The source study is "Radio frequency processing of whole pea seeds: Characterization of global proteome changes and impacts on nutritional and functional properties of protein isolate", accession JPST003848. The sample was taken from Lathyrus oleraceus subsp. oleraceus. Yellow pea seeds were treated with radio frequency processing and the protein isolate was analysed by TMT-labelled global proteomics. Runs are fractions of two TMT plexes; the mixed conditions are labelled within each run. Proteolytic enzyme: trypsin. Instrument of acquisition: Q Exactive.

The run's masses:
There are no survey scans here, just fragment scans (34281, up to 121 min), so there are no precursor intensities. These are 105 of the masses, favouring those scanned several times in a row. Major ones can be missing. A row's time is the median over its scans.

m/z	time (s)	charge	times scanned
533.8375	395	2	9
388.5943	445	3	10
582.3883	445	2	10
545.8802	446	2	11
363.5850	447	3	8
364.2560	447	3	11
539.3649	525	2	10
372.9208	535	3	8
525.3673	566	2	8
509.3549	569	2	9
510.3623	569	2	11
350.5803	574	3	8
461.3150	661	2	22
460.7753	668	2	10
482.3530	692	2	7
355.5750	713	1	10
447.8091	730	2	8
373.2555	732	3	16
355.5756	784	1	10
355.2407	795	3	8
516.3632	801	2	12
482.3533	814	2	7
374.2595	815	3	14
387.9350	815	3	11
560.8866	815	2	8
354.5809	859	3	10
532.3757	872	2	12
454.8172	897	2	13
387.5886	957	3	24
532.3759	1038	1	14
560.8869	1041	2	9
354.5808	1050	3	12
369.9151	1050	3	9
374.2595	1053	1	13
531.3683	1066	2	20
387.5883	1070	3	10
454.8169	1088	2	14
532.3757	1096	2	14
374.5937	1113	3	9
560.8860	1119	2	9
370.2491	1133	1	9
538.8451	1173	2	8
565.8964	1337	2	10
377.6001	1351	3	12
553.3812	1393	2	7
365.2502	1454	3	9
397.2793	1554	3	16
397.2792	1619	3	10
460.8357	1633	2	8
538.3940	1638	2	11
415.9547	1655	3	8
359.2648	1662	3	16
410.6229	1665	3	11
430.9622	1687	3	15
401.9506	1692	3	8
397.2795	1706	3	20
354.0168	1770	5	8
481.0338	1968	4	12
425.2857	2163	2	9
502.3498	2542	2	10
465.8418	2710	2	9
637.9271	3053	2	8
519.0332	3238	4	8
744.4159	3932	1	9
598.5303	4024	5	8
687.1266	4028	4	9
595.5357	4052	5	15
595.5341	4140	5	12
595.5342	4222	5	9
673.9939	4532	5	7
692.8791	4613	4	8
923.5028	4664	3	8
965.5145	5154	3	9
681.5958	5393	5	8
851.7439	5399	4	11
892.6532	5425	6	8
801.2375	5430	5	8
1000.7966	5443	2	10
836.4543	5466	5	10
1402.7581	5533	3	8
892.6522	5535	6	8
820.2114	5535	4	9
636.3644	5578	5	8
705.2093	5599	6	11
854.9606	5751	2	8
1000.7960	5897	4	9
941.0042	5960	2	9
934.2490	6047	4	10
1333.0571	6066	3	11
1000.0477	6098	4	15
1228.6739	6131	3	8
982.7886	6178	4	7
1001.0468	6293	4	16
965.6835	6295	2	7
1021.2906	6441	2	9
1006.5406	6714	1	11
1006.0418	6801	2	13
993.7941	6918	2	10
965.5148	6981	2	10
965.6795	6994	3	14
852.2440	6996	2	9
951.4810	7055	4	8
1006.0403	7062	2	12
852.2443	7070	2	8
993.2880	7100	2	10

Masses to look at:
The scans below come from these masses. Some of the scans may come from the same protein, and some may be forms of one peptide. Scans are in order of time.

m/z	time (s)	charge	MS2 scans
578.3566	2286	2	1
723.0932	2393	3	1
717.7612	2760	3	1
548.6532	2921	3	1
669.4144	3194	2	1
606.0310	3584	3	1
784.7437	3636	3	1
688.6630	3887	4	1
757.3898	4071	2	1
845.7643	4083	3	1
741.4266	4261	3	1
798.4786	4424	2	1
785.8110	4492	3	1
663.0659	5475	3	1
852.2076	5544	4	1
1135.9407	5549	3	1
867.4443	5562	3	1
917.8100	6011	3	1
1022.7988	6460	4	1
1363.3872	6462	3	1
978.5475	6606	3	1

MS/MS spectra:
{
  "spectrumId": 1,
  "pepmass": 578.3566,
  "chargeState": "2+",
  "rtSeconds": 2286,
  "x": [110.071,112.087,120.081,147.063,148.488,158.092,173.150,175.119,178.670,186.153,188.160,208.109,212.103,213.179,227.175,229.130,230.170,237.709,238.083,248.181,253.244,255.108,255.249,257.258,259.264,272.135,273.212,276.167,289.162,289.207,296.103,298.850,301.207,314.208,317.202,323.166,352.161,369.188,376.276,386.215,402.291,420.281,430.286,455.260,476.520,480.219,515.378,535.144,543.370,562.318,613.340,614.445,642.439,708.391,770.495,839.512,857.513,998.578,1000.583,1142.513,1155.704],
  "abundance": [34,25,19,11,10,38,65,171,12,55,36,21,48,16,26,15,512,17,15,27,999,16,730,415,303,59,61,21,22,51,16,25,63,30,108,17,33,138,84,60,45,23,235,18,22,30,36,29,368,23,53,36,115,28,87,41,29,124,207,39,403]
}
Fragment assignments: immonium R-NH3 112.09, y1-NH3 158.09, y1 175.12, tag ion 230.17, y2-NH3 272.14, y2 289.16, a1 289.21, b1 317.20, y3-NH3 369.19, y3 386.22, a2 402.29, b2 430.29, a3 515.38, b3 543.37, y5 613.34, a4 614.45, b4 642.44, b5 770.50, y7 839.51, p 1155.70
Interpretation: [+229.1629]-SLIVQPNR 99%

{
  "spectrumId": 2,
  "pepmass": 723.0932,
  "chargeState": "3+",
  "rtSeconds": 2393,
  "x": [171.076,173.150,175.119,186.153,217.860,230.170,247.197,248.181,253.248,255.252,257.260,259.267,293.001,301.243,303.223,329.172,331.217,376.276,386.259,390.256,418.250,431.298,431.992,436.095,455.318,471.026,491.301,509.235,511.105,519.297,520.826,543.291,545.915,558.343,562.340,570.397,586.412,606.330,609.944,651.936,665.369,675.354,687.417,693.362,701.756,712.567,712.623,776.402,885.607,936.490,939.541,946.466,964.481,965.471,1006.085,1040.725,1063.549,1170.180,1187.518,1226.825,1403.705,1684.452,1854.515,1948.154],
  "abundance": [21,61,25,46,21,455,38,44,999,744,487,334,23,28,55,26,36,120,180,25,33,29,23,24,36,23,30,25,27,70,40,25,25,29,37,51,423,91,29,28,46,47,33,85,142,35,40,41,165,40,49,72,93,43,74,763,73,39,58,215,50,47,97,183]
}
Fragment assignments: tag ion 230.17, a1 303.22, b1 331.22, y1 376.28, a2 390.26, b2 418.25, a3 491.30, b3 519.30, y6++ 570.40, y3 586.41, b4 606.33, a5 665.37, b5-H2O 675.35, b5 693.36, p-CH4SO+++ 701.76, b6-CH4SO 776.40, b8-CH4SO 964.48, y5 1040.73, b9-CH4SO 1063.55, y7 1226.83
Interpretation: [+229.1629]-TSTSSM[+15.9949]TSVPK[+229.1629]PLK[+229.1629] 99%

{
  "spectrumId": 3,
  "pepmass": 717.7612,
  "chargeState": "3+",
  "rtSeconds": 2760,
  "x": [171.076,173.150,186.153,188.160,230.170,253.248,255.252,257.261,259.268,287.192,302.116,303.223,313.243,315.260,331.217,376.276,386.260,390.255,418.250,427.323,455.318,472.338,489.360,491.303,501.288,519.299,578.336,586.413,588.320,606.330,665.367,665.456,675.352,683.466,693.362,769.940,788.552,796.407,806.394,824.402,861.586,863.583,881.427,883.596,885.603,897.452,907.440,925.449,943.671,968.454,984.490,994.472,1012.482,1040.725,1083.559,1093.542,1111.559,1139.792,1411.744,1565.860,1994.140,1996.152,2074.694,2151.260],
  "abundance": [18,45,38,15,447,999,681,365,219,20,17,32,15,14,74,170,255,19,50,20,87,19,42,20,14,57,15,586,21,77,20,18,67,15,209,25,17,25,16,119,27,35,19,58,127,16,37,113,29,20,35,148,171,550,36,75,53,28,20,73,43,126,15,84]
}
Relative to scan 2, this peptide measures about 16.00 Da lighter. Shared peaks include that scan's b1, b2, b3, b4, b5, y1, y3 and y5.
Fragment assignments: tag ion 230.17, a1 303.22, b1 331.22, y1 376.28, a2 390.26, b2 418.25, int PK[+229.1629]-CO 427.32, int PK[+229.1629] 455.32, y4++ 472.34, y2 489.36, a3 491.30, b3-H2O 501.29, b3 519.30, a4 578.34, y3 586.41, b4-H2O 588.32, b4 606.33, a5 665.37, int PK[+229.1629]PL 665.46, b5-H2O 675.35, b5 693.36, a6 796.41, b6-H2O 806.39, b6 824.40, a7 897.45, b7-H2O 907.44, b7 925.45, y4 943.67, a8 984.49, b8-H2O 994.47, b8 1012.48, y5 1040.73, a9 1083.56, b9-H2O 1093.54, b9 1111.56, y6 1139.79, b11 1565.86, p 2151.26
Interpretation: [+229.1629]-TSTSSMTSVPK[+229.1629]PLK[+229.1629] 99%

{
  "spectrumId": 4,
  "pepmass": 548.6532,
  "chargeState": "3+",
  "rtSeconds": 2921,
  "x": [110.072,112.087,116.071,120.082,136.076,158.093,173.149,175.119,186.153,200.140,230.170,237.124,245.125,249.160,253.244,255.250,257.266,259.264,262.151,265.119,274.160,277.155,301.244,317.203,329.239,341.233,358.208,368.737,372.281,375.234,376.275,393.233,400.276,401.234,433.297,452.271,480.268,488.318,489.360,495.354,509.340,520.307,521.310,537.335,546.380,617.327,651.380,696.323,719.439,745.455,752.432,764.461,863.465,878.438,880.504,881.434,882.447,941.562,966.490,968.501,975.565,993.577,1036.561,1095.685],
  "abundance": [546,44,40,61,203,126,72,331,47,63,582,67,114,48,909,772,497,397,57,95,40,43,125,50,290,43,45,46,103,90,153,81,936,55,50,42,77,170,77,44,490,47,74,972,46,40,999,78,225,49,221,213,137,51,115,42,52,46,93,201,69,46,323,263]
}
Fragment assignments: immonium H 110.07, immonium R-NH3 112.09, immonium Y 136.08, y1-NH3 158.09, y1 175.12, tag ion 230.17, int TY-CO 237.12, y2-NH3 245.13, int YL-CO 249.16, y2 262.15, int TY 265.12, int YL 277.16, a1 301.24, b1 329.24, y3-NH3 358.21, a2 372.28, y3 375.23, b2 400.28, y4 488.32, a3 509.34, b3 537.34, b4 651.38, y6 752.43, b5 764.46, y7-NH3 863.47, b7-H2O 975.57, b7 993.58
Interpretation: [+229.1629]-VAHNLQTYLLSR 99%

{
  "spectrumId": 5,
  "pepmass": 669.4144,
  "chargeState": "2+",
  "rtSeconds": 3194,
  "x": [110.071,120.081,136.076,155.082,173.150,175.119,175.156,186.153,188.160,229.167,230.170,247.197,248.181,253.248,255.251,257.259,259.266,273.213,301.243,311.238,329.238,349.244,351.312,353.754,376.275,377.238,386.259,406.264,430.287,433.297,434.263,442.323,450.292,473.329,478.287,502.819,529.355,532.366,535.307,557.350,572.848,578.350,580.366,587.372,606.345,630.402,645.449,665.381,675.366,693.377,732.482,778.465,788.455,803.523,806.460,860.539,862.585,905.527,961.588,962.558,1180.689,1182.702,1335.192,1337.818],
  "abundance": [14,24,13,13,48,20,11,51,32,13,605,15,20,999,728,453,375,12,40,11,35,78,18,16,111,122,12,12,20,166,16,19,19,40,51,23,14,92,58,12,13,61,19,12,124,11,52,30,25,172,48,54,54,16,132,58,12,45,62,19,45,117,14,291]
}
Fragment assignments: immonium F 120.08, tag ion 230.17, a1 349.24, y1 376.28, b1 377.24, y2 433.30, a2 450.29, b2 478.29, y3 532.37, b3 535.31, a4 578.35, b4 606.35, y4 645.45, a5 665.38, b5-H2O 675.37, b5 693.38, y5 732.48, a6 778.47, b6-H2O 788.46, y6 803.52, b6 806.46, y7 860.54, b7 905.53, y8 961.59, b8 962.56, p 1337.82
Interpretation: [+229.1629]-FTGASLVGK[+229.1629] 99%

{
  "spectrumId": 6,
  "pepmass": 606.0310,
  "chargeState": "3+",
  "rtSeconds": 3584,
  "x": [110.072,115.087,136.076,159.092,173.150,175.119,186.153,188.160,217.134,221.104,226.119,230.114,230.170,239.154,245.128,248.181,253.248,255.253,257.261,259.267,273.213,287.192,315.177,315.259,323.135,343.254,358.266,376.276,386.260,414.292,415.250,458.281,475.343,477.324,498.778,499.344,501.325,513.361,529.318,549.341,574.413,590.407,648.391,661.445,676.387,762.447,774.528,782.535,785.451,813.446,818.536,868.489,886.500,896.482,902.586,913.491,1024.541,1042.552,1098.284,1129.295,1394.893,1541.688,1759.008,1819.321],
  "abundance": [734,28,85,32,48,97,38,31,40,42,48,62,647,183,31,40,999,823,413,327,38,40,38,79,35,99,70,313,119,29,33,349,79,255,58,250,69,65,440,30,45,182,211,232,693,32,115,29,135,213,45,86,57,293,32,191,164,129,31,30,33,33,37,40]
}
Fragment assignments: immonium H 110.07, int TQ 230.11, tag ion 230.17, y3-NH3++ 287.19, a1 315.26, b1 343.25, y1-H2O 358.27, y1 376.28, b2 458.28, y2 477.32, a3 501.33, b3 529.32, y3 590.41, a4 648.39, y4 661.45, b4 676.39, y5 774.53, a5 785.45, b5 813.45, b6-H2O 896.48, y6 902.59, b7-H2O 1024.54, b7 1042.55
Interpretation: [+229.1629]-IDAFHTQLALTK[+229.1629] 99%

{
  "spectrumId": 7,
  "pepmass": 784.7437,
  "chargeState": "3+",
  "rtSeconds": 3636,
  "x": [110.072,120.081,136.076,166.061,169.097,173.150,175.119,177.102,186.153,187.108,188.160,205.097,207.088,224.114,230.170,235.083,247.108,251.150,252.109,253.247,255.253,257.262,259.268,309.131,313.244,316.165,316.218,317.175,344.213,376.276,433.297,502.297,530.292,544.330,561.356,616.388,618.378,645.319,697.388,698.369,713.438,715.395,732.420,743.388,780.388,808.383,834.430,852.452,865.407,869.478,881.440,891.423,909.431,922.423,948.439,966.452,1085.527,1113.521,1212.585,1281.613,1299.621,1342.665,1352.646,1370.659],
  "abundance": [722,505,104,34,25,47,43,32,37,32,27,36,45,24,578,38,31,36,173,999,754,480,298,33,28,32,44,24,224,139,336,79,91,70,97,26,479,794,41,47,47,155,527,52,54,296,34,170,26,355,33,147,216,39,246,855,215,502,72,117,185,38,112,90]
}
Fragment assignments: immonium H 110.07, immonium F 120.08, immonium Y 136.08, int VS-H2O 169.10, int GF-CO 177.10, int VS 187.11, int GF 205.10, int HN-CO 224.11, tag ion 230.17, int IH 251.15, int HN 252.11, int HNG 309.13, a1 316.22, b1 344.21, y1 376.28, y2 433.30, a2 502.30, b2 530.29, y3-NH3 544.33, y3 561.36, y4 618.38, b3 645.32, y5-NH3 715.40, y5 732.42, a4 780.39, b4 808.38, y6-NH3 852.45, y6 869.48, a5 881.44, b5-H2O 891.42, b5 909.43, b6-H2O 948.44, b6 966.45, a7 1085.53, b7 1113.52, b8 1212.59, b9-H2O 1281.61, b9 1299.62, a10 1342.67, b10-H2O 1352.65, b10 1370.66
Interpretation: [+229.1629]-NWDYTGFVSAIHNGQGK[+229.1629] 99%

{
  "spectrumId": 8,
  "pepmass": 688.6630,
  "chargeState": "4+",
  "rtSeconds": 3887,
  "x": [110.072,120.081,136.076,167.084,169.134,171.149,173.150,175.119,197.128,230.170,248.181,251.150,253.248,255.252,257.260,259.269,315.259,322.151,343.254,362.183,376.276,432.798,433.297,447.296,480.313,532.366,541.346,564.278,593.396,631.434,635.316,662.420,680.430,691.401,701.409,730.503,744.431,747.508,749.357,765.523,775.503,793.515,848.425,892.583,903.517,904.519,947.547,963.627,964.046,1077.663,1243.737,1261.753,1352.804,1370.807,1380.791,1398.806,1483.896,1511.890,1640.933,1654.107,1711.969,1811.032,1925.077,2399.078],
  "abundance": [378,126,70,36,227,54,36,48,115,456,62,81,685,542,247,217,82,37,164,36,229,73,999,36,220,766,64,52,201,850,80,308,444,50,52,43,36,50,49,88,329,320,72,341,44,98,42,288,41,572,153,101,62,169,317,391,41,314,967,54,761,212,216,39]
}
Fragment assignments: immonium H 110.07, int PV-CO 169.13, int PV 197.13, tag ion 230.17, int HL 251.15, a1 315.26, int PSH 322.15, b1 343.25, y1 376.28, y2 433.30, b2 480.31, y3 532.37, int PSHLE 564.28, b3 593.40, y4 631.43, int PSHLEA 635.32, b4-H2O 662.42, b4 680.43, y18+++ 691.40, y5 730.50, a5 765.52, b5-H2O 775.50, b5 793.52, b6 892.58, b7 963.63, b8 1077.66, b10-H2O 1243.74, b10 1261.75, a11 1370.81, b11-H2O 1380.79, b11 1398.81, a12 1483.90, b12 1511.89, b13 1640.93, b14 1711.97, b15 1811.03, b16 1925.08
Interpretation: [+229.1629]-IHLSLVANPSHLEAVNPVVVGK[+229.1629] 99%

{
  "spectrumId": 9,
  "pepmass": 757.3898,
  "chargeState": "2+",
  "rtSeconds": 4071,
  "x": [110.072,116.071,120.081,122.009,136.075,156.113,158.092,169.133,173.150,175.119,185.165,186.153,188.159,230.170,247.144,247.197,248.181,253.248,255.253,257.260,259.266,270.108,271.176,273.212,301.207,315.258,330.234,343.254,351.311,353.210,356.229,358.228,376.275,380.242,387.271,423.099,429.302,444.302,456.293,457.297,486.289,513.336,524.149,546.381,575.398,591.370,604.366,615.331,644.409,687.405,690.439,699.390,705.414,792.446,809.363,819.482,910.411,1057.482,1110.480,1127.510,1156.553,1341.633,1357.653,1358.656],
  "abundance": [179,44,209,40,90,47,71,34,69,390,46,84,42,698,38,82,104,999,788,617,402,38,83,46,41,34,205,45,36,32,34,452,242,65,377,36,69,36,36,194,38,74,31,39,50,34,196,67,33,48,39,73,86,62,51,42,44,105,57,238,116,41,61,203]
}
Fragment assignments: immonium F 120.08, y1-NH3 158.09, y1 175.12, tag ion 230.17, y2-NH3 271.18, a1 330.23, b1 358.23, y3 387.27, int SC[+45.9877]AD 423.10, a2 429.30, b2 457.30, b3 604.37, b4-H2O 687.41, b4 705.41, b5 792.45, y7 809.36, y8 910.41, y9 1057.48, b8-NH3 1110.48, b8 1127.51, y10 1156.55
Interpretation: [+229.1629]-QVFTSC[+45.9877]ADVLR 90%

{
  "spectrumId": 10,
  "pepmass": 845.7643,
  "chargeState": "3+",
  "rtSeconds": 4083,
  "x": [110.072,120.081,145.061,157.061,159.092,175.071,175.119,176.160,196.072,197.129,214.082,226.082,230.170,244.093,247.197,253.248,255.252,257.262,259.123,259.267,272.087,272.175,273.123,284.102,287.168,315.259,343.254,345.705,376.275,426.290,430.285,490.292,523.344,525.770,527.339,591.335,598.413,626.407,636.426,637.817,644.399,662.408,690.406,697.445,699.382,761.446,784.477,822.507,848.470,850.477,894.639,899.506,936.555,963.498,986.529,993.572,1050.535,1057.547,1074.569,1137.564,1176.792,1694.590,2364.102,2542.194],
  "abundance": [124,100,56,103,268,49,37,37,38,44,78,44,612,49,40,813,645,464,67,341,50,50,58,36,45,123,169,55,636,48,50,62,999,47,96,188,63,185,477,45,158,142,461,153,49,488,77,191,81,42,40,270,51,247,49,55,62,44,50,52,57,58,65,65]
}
Fragment assignments: immonium F 120.08, int SG 145.06, int SS-H2O 157.06, immonium W 159.09, int SS 175.07, tag ion 230.17, a1 315.26, b1 343.25, y1 376.28, b2-CH4SO 426.29, b2 490.29, y2 523.34, b3-CH4SO 527.34, b3 591.34, b4-CH4SO 626.41, y3 636.43, a4 662.41, b4 690.41, b5-CH4SO 697.45, b5 761.45, b6-CH4SO 784.48, y4 822.51, b6 848.47, b7-CH4SO 899.51, y5 936.56, b7 963.50, b8-CH4SO 986.53, y6 993.57, b8 1050.54, b9 1137.56
Interpretation: [+229.1629]-LM[+15.9949]TVASDSSSSGSSGNWLFK[+229.1629] 99%

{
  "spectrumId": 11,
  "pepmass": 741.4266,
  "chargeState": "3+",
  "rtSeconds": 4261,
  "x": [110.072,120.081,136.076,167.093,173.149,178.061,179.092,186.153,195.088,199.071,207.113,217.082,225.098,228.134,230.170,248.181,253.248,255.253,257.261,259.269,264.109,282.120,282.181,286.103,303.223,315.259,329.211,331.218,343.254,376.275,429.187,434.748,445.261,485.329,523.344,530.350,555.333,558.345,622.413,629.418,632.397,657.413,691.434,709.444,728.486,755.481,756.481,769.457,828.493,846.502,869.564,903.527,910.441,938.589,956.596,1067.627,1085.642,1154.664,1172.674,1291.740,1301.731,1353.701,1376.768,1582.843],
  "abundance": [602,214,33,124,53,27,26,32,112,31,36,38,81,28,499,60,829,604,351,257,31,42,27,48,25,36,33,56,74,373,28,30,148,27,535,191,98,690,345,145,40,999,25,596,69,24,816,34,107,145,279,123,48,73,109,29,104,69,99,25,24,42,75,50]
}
Fragment assignments: immonium H 110.07, immonium F 120.08, int GH-CO 167.09, int GH 195.09, int SE-H2O 199.07, int SE 217.08, int HS 225.10, int GGL 228.13, tag ion 230.17, int GHS-H2O 264.11, int GHS 282.12, a1 303.22, b1 331.22, y1 376.28, int SFGH 429.19, b3 445.26, y2 523.34, a4 530.35, b4 558.35, y3 622.41, a5 629.42, b5 657.41, y4-H2O 691.43, y4 709.44, a6 728.49, b6 756.48, y5-H2O 828.49, y5 846.50, b7 869.56, y6 903.53, b8-H2O 938.59, b8 956.60, b9-H2O 1067.63, b9 1085.64, b10-H2O 1154.66, b10 1172.67, b11-H2O 1301.73, y10 1353.70, b12 1376.77, b14-H2O 1582.84
Interpretation: [+229.1629]-TGGLVVLSESFGHSVFK[+229.1629] 99%

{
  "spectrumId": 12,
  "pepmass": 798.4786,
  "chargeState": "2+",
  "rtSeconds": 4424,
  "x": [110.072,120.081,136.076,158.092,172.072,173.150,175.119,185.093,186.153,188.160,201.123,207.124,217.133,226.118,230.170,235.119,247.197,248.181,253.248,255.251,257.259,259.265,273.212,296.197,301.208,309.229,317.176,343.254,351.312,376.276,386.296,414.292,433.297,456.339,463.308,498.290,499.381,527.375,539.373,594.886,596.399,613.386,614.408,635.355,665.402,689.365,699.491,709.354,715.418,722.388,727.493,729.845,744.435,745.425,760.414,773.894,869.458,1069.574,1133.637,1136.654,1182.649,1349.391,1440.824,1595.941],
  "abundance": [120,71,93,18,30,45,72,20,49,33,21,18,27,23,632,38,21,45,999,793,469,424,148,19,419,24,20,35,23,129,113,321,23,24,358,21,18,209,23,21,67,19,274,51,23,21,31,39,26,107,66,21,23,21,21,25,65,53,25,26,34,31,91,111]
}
Fragment assignments: immonium F 120.08, tag ion 230.17, a1 273.21, b1 301.21, y1 376.28, a2 386.30, b2 414.29, y2 463.31, a3 499.38, b3 527.38, b4-H2O 596.40, b4 614.41, y4 635.36, y5 722.39, b5 727.49, y6 869.46, y8 1069.57, b9 1133.64, y9 1182.65, p 1595.94
Interpretation: [+229.1629]-AILSLFSGDSK[+229.1629] 99%

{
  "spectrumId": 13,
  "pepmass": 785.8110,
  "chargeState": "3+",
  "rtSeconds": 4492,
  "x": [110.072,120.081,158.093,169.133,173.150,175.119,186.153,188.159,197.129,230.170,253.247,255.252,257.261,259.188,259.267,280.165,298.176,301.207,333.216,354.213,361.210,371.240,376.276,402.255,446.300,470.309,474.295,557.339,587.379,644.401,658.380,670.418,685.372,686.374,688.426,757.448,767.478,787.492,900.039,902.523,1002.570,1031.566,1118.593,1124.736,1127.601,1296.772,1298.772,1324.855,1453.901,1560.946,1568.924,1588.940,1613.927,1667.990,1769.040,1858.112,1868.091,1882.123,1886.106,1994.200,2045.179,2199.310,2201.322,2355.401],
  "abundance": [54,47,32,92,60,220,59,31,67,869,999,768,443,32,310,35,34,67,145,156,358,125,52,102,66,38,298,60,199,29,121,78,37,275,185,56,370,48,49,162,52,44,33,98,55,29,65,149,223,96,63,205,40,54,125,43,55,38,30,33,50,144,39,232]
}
Fragment assignments: y1-NH3 158.09, int VP-CO 169.13, y1 175.12, int VP 197.13, tag ion 230.17, int PLS-H2O 280.17, int PLS 298.18, a1 333.22, y3-NH3 354.21, b1 361.21, y3 371.24, a2 446.30, y4 470.31, b2 474.30, y5 557.34, b3 587.38, y6 670.42, b4 688.43, y7 767.48, b5 787.49, b12++ 900.04, b6 902.52, b7 1031.57, b8 1118.59, y8 1124.74, y10 1324.86, y11 1453.90, a10 1560.95, y12 1568.92, b10 1588.94, y13 1667.99, y14 1769.04, a13 1858.11, b13-H2O 1868.09, y15 1882.12, b13 1886.11, p 2355.40
Interpretation: [+229.1629]-MLLTVDESLK[+229.1629]PLSVPVR 99%

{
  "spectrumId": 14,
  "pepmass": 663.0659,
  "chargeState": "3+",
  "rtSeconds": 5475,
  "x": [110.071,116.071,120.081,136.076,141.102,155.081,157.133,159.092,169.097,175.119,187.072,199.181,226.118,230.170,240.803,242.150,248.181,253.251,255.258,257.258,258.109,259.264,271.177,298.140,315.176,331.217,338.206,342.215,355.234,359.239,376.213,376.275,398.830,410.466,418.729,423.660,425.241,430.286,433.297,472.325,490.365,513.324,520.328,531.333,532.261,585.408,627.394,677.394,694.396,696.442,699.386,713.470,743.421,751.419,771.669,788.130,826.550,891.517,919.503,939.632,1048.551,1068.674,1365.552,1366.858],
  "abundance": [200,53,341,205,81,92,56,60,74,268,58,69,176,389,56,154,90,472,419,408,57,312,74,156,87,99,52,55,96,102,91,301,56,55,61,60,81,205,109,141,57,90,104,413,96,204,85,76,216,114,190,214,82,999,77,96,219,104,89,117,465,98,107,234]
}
Fragment assignments: immonium Y 136.08, int PA-CO 141.10, int GP 155.08, int PA 169.10, y1 175.12, int GPA 226.12, tag ion 230.17, int IQ 242.15, y2-NH3 271.18, int PAE 298.14, b1 331.22, y3-NH3 342.22, int IIQ 355.23, y3 359.24, b2 430.29, y4 472.33, b3-H2O 513.32, b3 531.33, y5 585.41, b4 694.40, y6-NH3 696.44, y6 713.47, b5 751.42, y7 826.55, a7 891.52, b7 919.50, y8 939.63, b8 1048.55, y9 1068.67
Interpretation: [+229.1629]-TVTYGPAEIIQILAIR 99%

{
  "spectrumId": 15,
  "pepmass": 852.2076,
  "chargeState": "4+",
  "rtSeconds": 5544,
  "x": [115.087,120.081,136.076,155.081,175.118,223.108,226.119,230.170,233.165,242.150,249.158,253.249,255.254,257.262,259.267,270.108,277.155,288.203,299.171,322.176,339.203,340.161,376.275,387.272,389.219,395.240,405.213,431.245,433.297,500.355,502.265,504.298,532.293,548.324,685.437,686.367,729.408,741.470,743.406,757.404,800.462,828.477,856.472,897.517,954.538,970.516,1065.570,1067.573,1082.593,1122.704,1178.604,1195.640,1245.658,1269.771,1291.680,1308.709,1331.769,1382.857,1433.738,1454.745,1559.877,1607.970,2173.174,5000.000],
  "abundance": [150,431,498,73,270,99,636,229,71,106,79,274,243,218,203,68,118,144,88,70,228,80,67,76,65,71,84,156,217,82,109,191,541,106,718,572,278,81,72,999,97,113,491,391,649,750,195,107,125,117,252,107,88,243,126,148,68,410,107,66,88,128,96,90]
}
Fragment assignments: immonium F 120.08, immonium Y 136.08, int PG 155.08, y1 175.12, int PQ 226.12, tag ion 230.17, int QL 242.15, int LY-CO 249.16, int GPD 270.11, int LY 277.16, y2 288.20, int GQL 299.17, int PQL 339.20, int NPQ 340.16, y3 387.27, int LQF 389.22, int QLY 405.21, b2 431.25, y4 500.36, int PQLY 502.27, a3 504.30, b3 532.29, y6 685.44, b5 686.37, a6 729.41, int PQLYLQ 743.41, b6 757.40, y7 800.46, a7 828.48, b7 856.47, y8 897.52, y9 954.54, b8 970.52, y10-NH3 1065.57, b9 1067.57, y10 1082.59, b10-NH3 1178.60, y11 1245.66, b11-NH3 1291.68, b11 1308.71, y13 1433.74, b12-NH3 1454.75
Interpretation: [+229.1629]-SNTPGAVNPQLYLQFLTSYQGPDGQLVLR 99%

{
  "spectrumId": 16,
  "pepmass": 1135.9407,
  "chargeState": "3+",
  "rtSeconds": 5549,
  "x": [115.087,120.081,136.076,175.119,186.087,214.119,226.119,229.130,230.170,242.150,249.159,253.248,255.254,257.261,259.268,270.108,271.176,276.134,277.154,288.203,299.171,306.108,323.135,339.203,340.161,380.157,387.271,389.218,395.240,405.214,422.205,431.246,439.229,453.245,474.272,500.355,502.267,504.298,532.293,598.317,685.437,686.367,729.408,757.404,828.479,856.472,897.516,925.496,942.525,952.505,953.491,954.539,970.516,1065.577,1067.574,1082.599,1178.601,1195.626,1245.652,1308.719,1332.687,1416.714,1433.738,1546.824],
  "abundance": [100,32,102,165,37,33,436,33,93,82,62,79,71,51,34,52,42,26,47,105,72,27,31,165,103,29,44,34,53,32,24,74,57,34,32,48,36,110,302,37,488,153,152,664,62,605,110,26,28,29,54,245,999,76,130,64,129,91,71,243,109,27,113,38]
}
The same neutral mass as scan 15, in a different charge state and at about the same time. Shared peaks include scan 15's y3, y4, y6, y8, y9, y10, y11 and y13.
Fragment assignments: immonium F 120.08, immonium Y 136.08, y1 175.12, int QG 186.09, int VN 214.12, int PQ 226.12, tag ion 230.17, int QL 242.15, int LY-CO 249.16, int GPD 270.11, y2-NH3 271.18, int QF 276.13, int LY 277.15, y2 288.20, int GQL 299.17, int PQL 339.20, int NPQ 340.16, y3 387.27, int LQF 389.22, int QLY 405.21, b2 431.25, int VNPQ 439.23, int NPQL 453.25, y4 500.36, int PQLY 502.27, a3 504.30, b3 532.29, y6 685.44, b5 686.37, a6 729.41, b6 757.40, a7 828.48, b7 856.47, y8 897.52, a8 942.53, b8-H2O 952.51, b8-NH3 953.49, y9 954.54, b8 970.52, y10-NH3 1065.58, b9 1067.57, y10 1082.60, b10-NH3 1178.60, b10 1195.63, y11 1245.65, b11 1308.72, y12 1332.69, y13-NH3 1416.71, y13 1433.74, y14 1546.82
Interpretation: [+229.1629]-SNTPGAVNPQLYLQFLTSYQGPDGQLVLR 99%

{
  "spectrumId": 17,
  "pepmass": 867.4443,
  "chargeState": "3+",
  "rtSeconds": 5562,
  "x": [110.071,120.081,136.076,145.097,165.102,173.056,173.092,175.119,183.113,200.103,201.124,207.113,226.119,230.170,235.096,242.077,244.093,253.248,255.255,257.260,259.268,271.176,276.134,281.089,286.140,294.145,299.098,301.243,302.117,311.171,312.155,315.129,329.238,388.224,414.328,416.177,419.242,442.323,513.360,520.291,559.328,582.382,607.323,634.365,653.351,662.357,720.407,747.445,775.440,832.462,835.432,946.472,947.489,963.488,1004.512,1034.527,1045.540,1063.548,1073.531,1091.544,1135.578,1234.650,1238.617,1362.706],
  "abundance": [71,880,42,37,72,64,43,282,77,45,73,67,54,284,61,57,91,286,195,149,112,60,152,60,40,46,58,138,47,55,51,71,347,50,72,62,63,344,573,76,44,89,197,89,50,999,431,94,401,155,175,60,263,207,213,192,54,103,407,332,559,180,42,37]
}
Fragment assignments: immonium F 120.08, int TA-CO 145.10, int GD 173.06, int TA 173.09, y1 175.12, int VT-H2O 183.11, int AQ 200.10, int VT 201.12, tag ion 230.17, int QD 244.09, y2-NH3 271.18, int FQ 276.13, int IGD 286.14, a1 301.24, int AQD 315.13, b1 329.24, a2 414.33, int TAQD 416.18, y3 419.24, b2 442.32, b3 513.36, y4 520.29, y5 607.32, a4 634.37, b4 662.36, y6 720.41, a5 747.45, b5 775.44, b6 832.46, y7 835.43, y8-NH3 946.47, b7 947.49, y8 963.49, b8 1004.51, y9 1034.53, a9 1063.55, b9-H2O 1073.53, b9 1091.54, y10 1135.58, y11 1234.65, b10 1238.62, y12 1362.71
Interpretation: [+229.1629]-VIAC[+45.9877]IGDGSFQVTAQDISTMIR 90%

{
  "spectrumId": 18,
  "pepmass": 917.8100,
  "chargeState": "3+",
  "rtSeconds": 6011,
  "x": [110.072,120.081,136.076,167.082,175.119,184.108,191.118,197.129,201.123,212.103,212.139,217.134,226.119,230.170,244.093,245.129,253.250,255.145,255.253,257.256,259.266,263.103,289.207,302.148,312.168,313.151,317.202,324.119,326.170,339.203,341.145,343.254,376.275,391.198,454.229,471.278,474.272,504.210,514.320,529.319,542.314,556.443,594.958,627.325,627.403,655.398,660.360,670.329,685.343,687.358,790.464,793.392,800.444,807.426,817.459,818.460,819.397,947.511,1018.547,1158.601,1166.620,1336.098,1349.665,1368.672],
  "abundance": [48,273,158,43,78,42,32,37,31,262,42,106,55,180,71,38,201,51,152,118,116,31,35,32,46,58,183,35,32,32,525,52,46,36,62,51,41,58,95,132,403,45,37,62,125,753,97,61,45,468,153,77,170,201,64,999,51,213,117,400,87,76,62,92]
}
Fragment assignments: immonium F 120.08, immonium Y 136.08, y1 175.12, int PN-CO 184.11, int IS 201.12, int PN 212.10, int PF-CO 217.13, int PGA 226.12, tag ion 230.17, int NE 244.09, int PF 245.13, y2-NH3 255.15, int DF 263.10, a1 289.21, int PFG 302.15, y3-NH3 312.17, b1 317.20, int PGAL 339.20, int PNE 341.15, int PNEI 454.23, b3 471.28, int YPNE 504.21, a4 514.32, b4 542.31, a5 627.40, b5 655.40, y7-NH3 670.33, y7 687.36, a6 790.46, y8 800.44, b6 818.46, y9 947.51, y10 1018.55, b9 1158.60, y13-H2O 1349.67
Interpretation: [+229.1629]-SPGALYPNEIISDFAFLPFGGGPR 90%

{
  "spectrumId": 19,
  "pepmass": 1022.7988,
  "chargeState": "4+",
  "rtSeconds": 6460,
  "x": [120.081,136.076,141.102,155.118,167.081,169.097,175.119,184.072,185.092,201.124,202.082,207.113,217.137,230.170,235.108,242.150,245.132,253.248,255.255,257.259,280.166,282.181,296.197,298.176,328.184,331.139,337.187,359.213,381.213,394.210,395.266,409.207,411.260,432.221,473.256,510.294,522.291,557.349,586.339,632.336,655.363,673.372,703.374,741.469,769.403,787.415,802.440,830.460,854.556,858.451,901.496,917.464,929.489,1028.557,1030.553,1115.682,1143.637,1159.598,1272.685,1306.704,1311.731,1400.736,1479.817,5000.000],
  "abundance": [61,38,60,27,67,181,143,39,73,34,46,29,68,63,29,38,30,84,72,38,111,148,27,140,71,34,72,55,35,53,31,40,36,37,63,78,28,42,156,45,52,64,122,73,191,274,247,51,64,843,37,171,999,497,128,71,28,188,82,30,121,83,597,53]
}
Fragment assignments: immonium F 120.08, immonium Y 136.08, int PA-CO 141.10, int PS-H2O 167.08, int PA 169.10, y1 175.12, int SN-H2O 184.07, int PS 185.09, int IS 201.12, int SN 202.08, int SF-CO 207.11, int MI-CO 217.14, tag ion 230.17, int SF 235.11, int IQ 242.15, int MI 245.13, int PSL-H2O 280.17, int LPA 282.18, int PSL 298.18, int PAPA 337.19, b1 359.21, int PALL 395.27, int PSLI 411.26, y4 432.22, b2 473.26, int PALLD 510.29, b3 586.34, y6 632.34, b4-H2O 655.36, b4 673.37, y7 703.37, b5-H2O 769.40, b5 787.42, y8 802.44, a6 830.46, b6 858.45, a7 901.50, y9 917.46, b7 929.49, b8 1028.56, y10 1030.55, y11 1143.64, b9 1159.60, b10 1272.69, y13 1311.73, b11 1400.74, y15 1479.82
Interpretation: [+229.1629]-ENISNAAVMIQPSLISYSFNSLPAPALLDVASIAADR 99%

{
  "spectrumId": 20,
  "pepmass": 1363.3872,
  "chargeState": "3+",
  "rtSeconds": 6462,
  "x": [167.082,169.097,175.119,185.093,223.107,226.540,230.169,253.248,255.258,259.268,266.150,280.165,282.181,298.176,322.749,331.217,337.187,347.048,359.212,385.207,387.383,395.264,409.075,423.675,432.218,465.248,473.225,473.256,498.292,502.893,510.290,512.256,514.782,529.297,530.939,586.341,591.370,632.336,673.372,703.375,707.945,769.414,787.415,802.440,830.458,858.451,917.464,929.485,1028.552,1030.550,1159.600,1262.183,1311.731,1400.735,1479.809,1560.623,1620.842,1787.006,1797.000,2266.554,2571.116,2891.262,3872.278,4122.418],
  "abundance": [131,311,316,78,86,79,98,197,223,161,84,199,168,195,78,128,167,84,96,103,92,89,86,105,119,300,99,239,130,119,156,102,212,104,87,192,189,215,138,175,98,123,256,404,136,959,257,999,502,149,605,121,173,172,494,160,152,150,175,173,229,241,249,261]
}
The same neutral mass as scan 19, at another charge and at about the same time. The peaks in common include scan 19's y4, y6, y7, y8, y9, y10, y13 and y15.
Fragment assignments: int PS-H2O 167.08, int PA 169.10, y1 175.12, int PS 185.09, tag ion 230.17, int PAP 266.15, int PSL-H2O 280.17, int LPA 282.18, int PSL 298.18, a1 331.22, int PAPA 337.19, b1 359.21, int PALL 395.26, y4 432.22, b2 473.26, int PSLIS 498.29, int PALLD 510.29, b3 586.34, y6 632.34, b4 673.37, y7 703.38, b5-H2O 769.41, b5 787.42, y8 802.44, a6 830.46, b6 858.45, y9 917.46, b7 929.49, b8 1028.55, y10 1030.55, b9 1159.60, y13 1311.73, b11 1400.74, y15 1479.81
Interpretation: [+229.1629]-ENISNAAVMIQPSLISYSFNSLPAPALLDVASIAADR 99%

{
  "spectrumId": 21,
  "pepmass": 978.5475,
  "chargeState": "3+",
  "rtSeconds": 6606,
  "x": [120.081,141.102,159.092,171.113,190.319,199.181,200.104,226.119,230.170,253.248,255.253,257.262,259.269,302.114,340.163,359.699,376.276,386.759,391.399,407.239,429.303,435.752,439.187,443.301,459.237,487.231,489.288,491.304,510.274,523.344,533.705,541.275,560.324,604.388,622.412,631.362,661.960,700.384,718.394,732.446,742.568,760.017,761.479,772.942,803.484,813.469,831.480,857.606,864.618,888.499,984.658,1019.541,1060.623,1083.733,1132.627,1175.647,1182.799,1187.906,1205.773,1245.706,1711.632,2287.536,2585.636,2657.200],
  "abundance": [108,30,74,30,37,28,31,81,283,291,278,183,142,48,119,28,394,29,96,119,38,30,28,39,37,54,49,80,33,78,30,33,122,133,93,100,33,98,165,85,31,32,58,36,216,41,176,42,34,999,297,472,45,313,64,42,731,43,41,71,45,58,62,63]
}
Fragment assignments: immonium W 159.09, int LG 171.11, int AQ 200.10, tag ion 230.17, int WD 302.11, y1 376.28, b3 489.29, y2 491.30, b4 560.32, y3 604.39, b5 631.36, b6-H2O 700.38, b6 718.39, y4 732.45, y5 803.48, b7-H2O 813.47, b7 831.48, b8 888.50, b9 1019.54, y8 1060.62, b10 1132.63, y9 1175.65, b11 1245.71
Interpretation: [+229.1629]-TSAAASLGMILLWDVDSGLAQLDK[+229.1629] 90%

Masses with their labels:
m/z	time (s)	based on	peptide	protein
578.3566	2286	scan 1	[+229.1629]-SLIVQPNR	PDC1
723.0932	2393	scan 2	[+229.1629]-TSTSSM[+15.9949]TSVPK[+229.1629]PLK[+229.1629]	26S proteasome non-ATPase regulatory subunit 2 homolog (A0A9D4VQC8)
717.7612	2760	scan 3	[+229.1629]-TSTSSMTSVPK[+229.1629]PLK[+229.1629]	26S proteasome non-ATPase regulatory subunit 2 homolog (A0A9D4VQC8)
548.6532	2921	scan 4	[+229.1629]-VAHNLQTYLLSR	isoleucine--tRNA ligase (A0A9D4VQP5)
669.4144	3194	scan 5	[+229.1629]-FTGASLVGK[+229.1629]	isoleucine--tRNA ligase (A0A9D4VQP5)
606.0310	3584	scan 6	[+229.1629]-IDAFHTQLALTK[+229.1629]	isoleucine--tRNA ligase (A0A9D4VQP5)
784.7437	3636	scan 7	[+229.1629]-NWDYTGFVSAIHNGQGK[+229.1629]	PDC1
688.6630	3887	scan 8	[+229.1629]-IHLSLVANPSHLEAVNPVVVGK[+229.1629]	2-oxoglutarate dehydrogenase, mitochondrial (A0A9D4Y1Z3)
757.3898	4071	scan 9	[+229.1629]-QVFTSC[+45.9877]ADVLR	26S proteasome non-ATPase regulatory subunit 2 homolog (A0A9D4VQC8)
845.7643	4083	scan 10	[+229.1629]-LM[+15.9949]TVASDSSSSGSSGNWLFK[+229.1629]	26S proteasome non-ATPase regulatory subunit 2 homolog (A0A9D4VQC8)
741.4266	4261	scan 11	[+229.1629]-TGGLVVLSESFGHSVFK[+229.1629]	Protein transport protein SEC23 (A0A9D4WRD7)
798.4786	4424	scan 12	[+229.1629]-AILSLFSGDSK[+229.1629]	isoleucine--tRNA ligase (A0A9D4VQP5)
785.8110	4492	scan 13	[+229.1629]-MLLTVDESLK[+229.1629]PLSVPVR	26S proteasome non-ATPase regulatory subunit 2 homolog (A0A9D4VQC8)
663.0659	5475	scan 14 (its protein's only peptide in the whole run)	[+229.1629]-TVTYGPAEIIQILAIR	RuvB-like helicase (A0A9D4WLQ5) (rests on one peptide)
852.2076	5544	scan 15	[+229.1629]-SNTPGAVNPQLYLQFLTSYQGPDGQLVLR	Protein transport protein SEC23 (A0A9D4WRD7)
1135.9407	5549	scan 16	[+229.1629]-SNTPGAVNPQLYLQFLTSYQGPDGQLVLR	Protein transport protein SEC23 (A0A9D4WRD7)
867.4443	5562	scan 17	[+229.1629]-VIAC[+45.9877]IGDGSFQVTAQDISTMIR	PDC1
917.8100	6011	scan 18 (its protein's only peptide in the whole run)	[+229.1629]-SPGALYPNEIISDFAFLPFGGGPR	CYP97B1 (rests on one peptide)
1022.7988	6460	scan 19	[+229.1629]-ENISNAAVMIQPSLISYSFNSLPAPALLDVASIAADR	Protein transport protein SEC23 (A0A9D4WRD7)
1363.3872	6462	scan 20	[+229.1629]-ENISNAAVMIQPSLISYSFNSLPAPALLDVASIAADR	Protein transport protein SEC23 (A0A9D4WRD7)
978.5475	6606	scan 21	[+229.1629]-TSAAASLGMILLWDVDSGLAQLDK[+229.1629]	26S proteasome non-ATPase regulatory subunit 2 homolog (A0A9D4VQC8)

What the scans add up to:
- Scans 1, 7 and 17: 3 peptides of Pyruvate decarboxylase 1 (PDC1, P51850). These scans cover residues 334-341, 464-485 and 516-532 of its 593 residues.
- Scans 2, 3, 9, 10, 13 and 21: 5 peptides of 26S proteasome non-ATPase regulatory subunit 2 homolog (KIW84_073756, A0A9D4VQC8). These scans cover residues 72-85, 269-279, 382-401, 408-431 and 806-822 of its 886 residues.
- Scans 4, 5, 6 and 12: 4 peptides of isoleucine--tRNA ligase (KIW84_073892, A0A9D4VQP5). These scans cover residues 26-37, 313-321 and 1109-1131 of its 1180 residues.
- Scans 11, 15, 16, 19 and 20: 3 peptides of Protein transport protein SEC23 (KIW84_052933, A0A9D4WRD7). These scans cover residues 365-381, 466-494 and 609-645 of its 761 residues.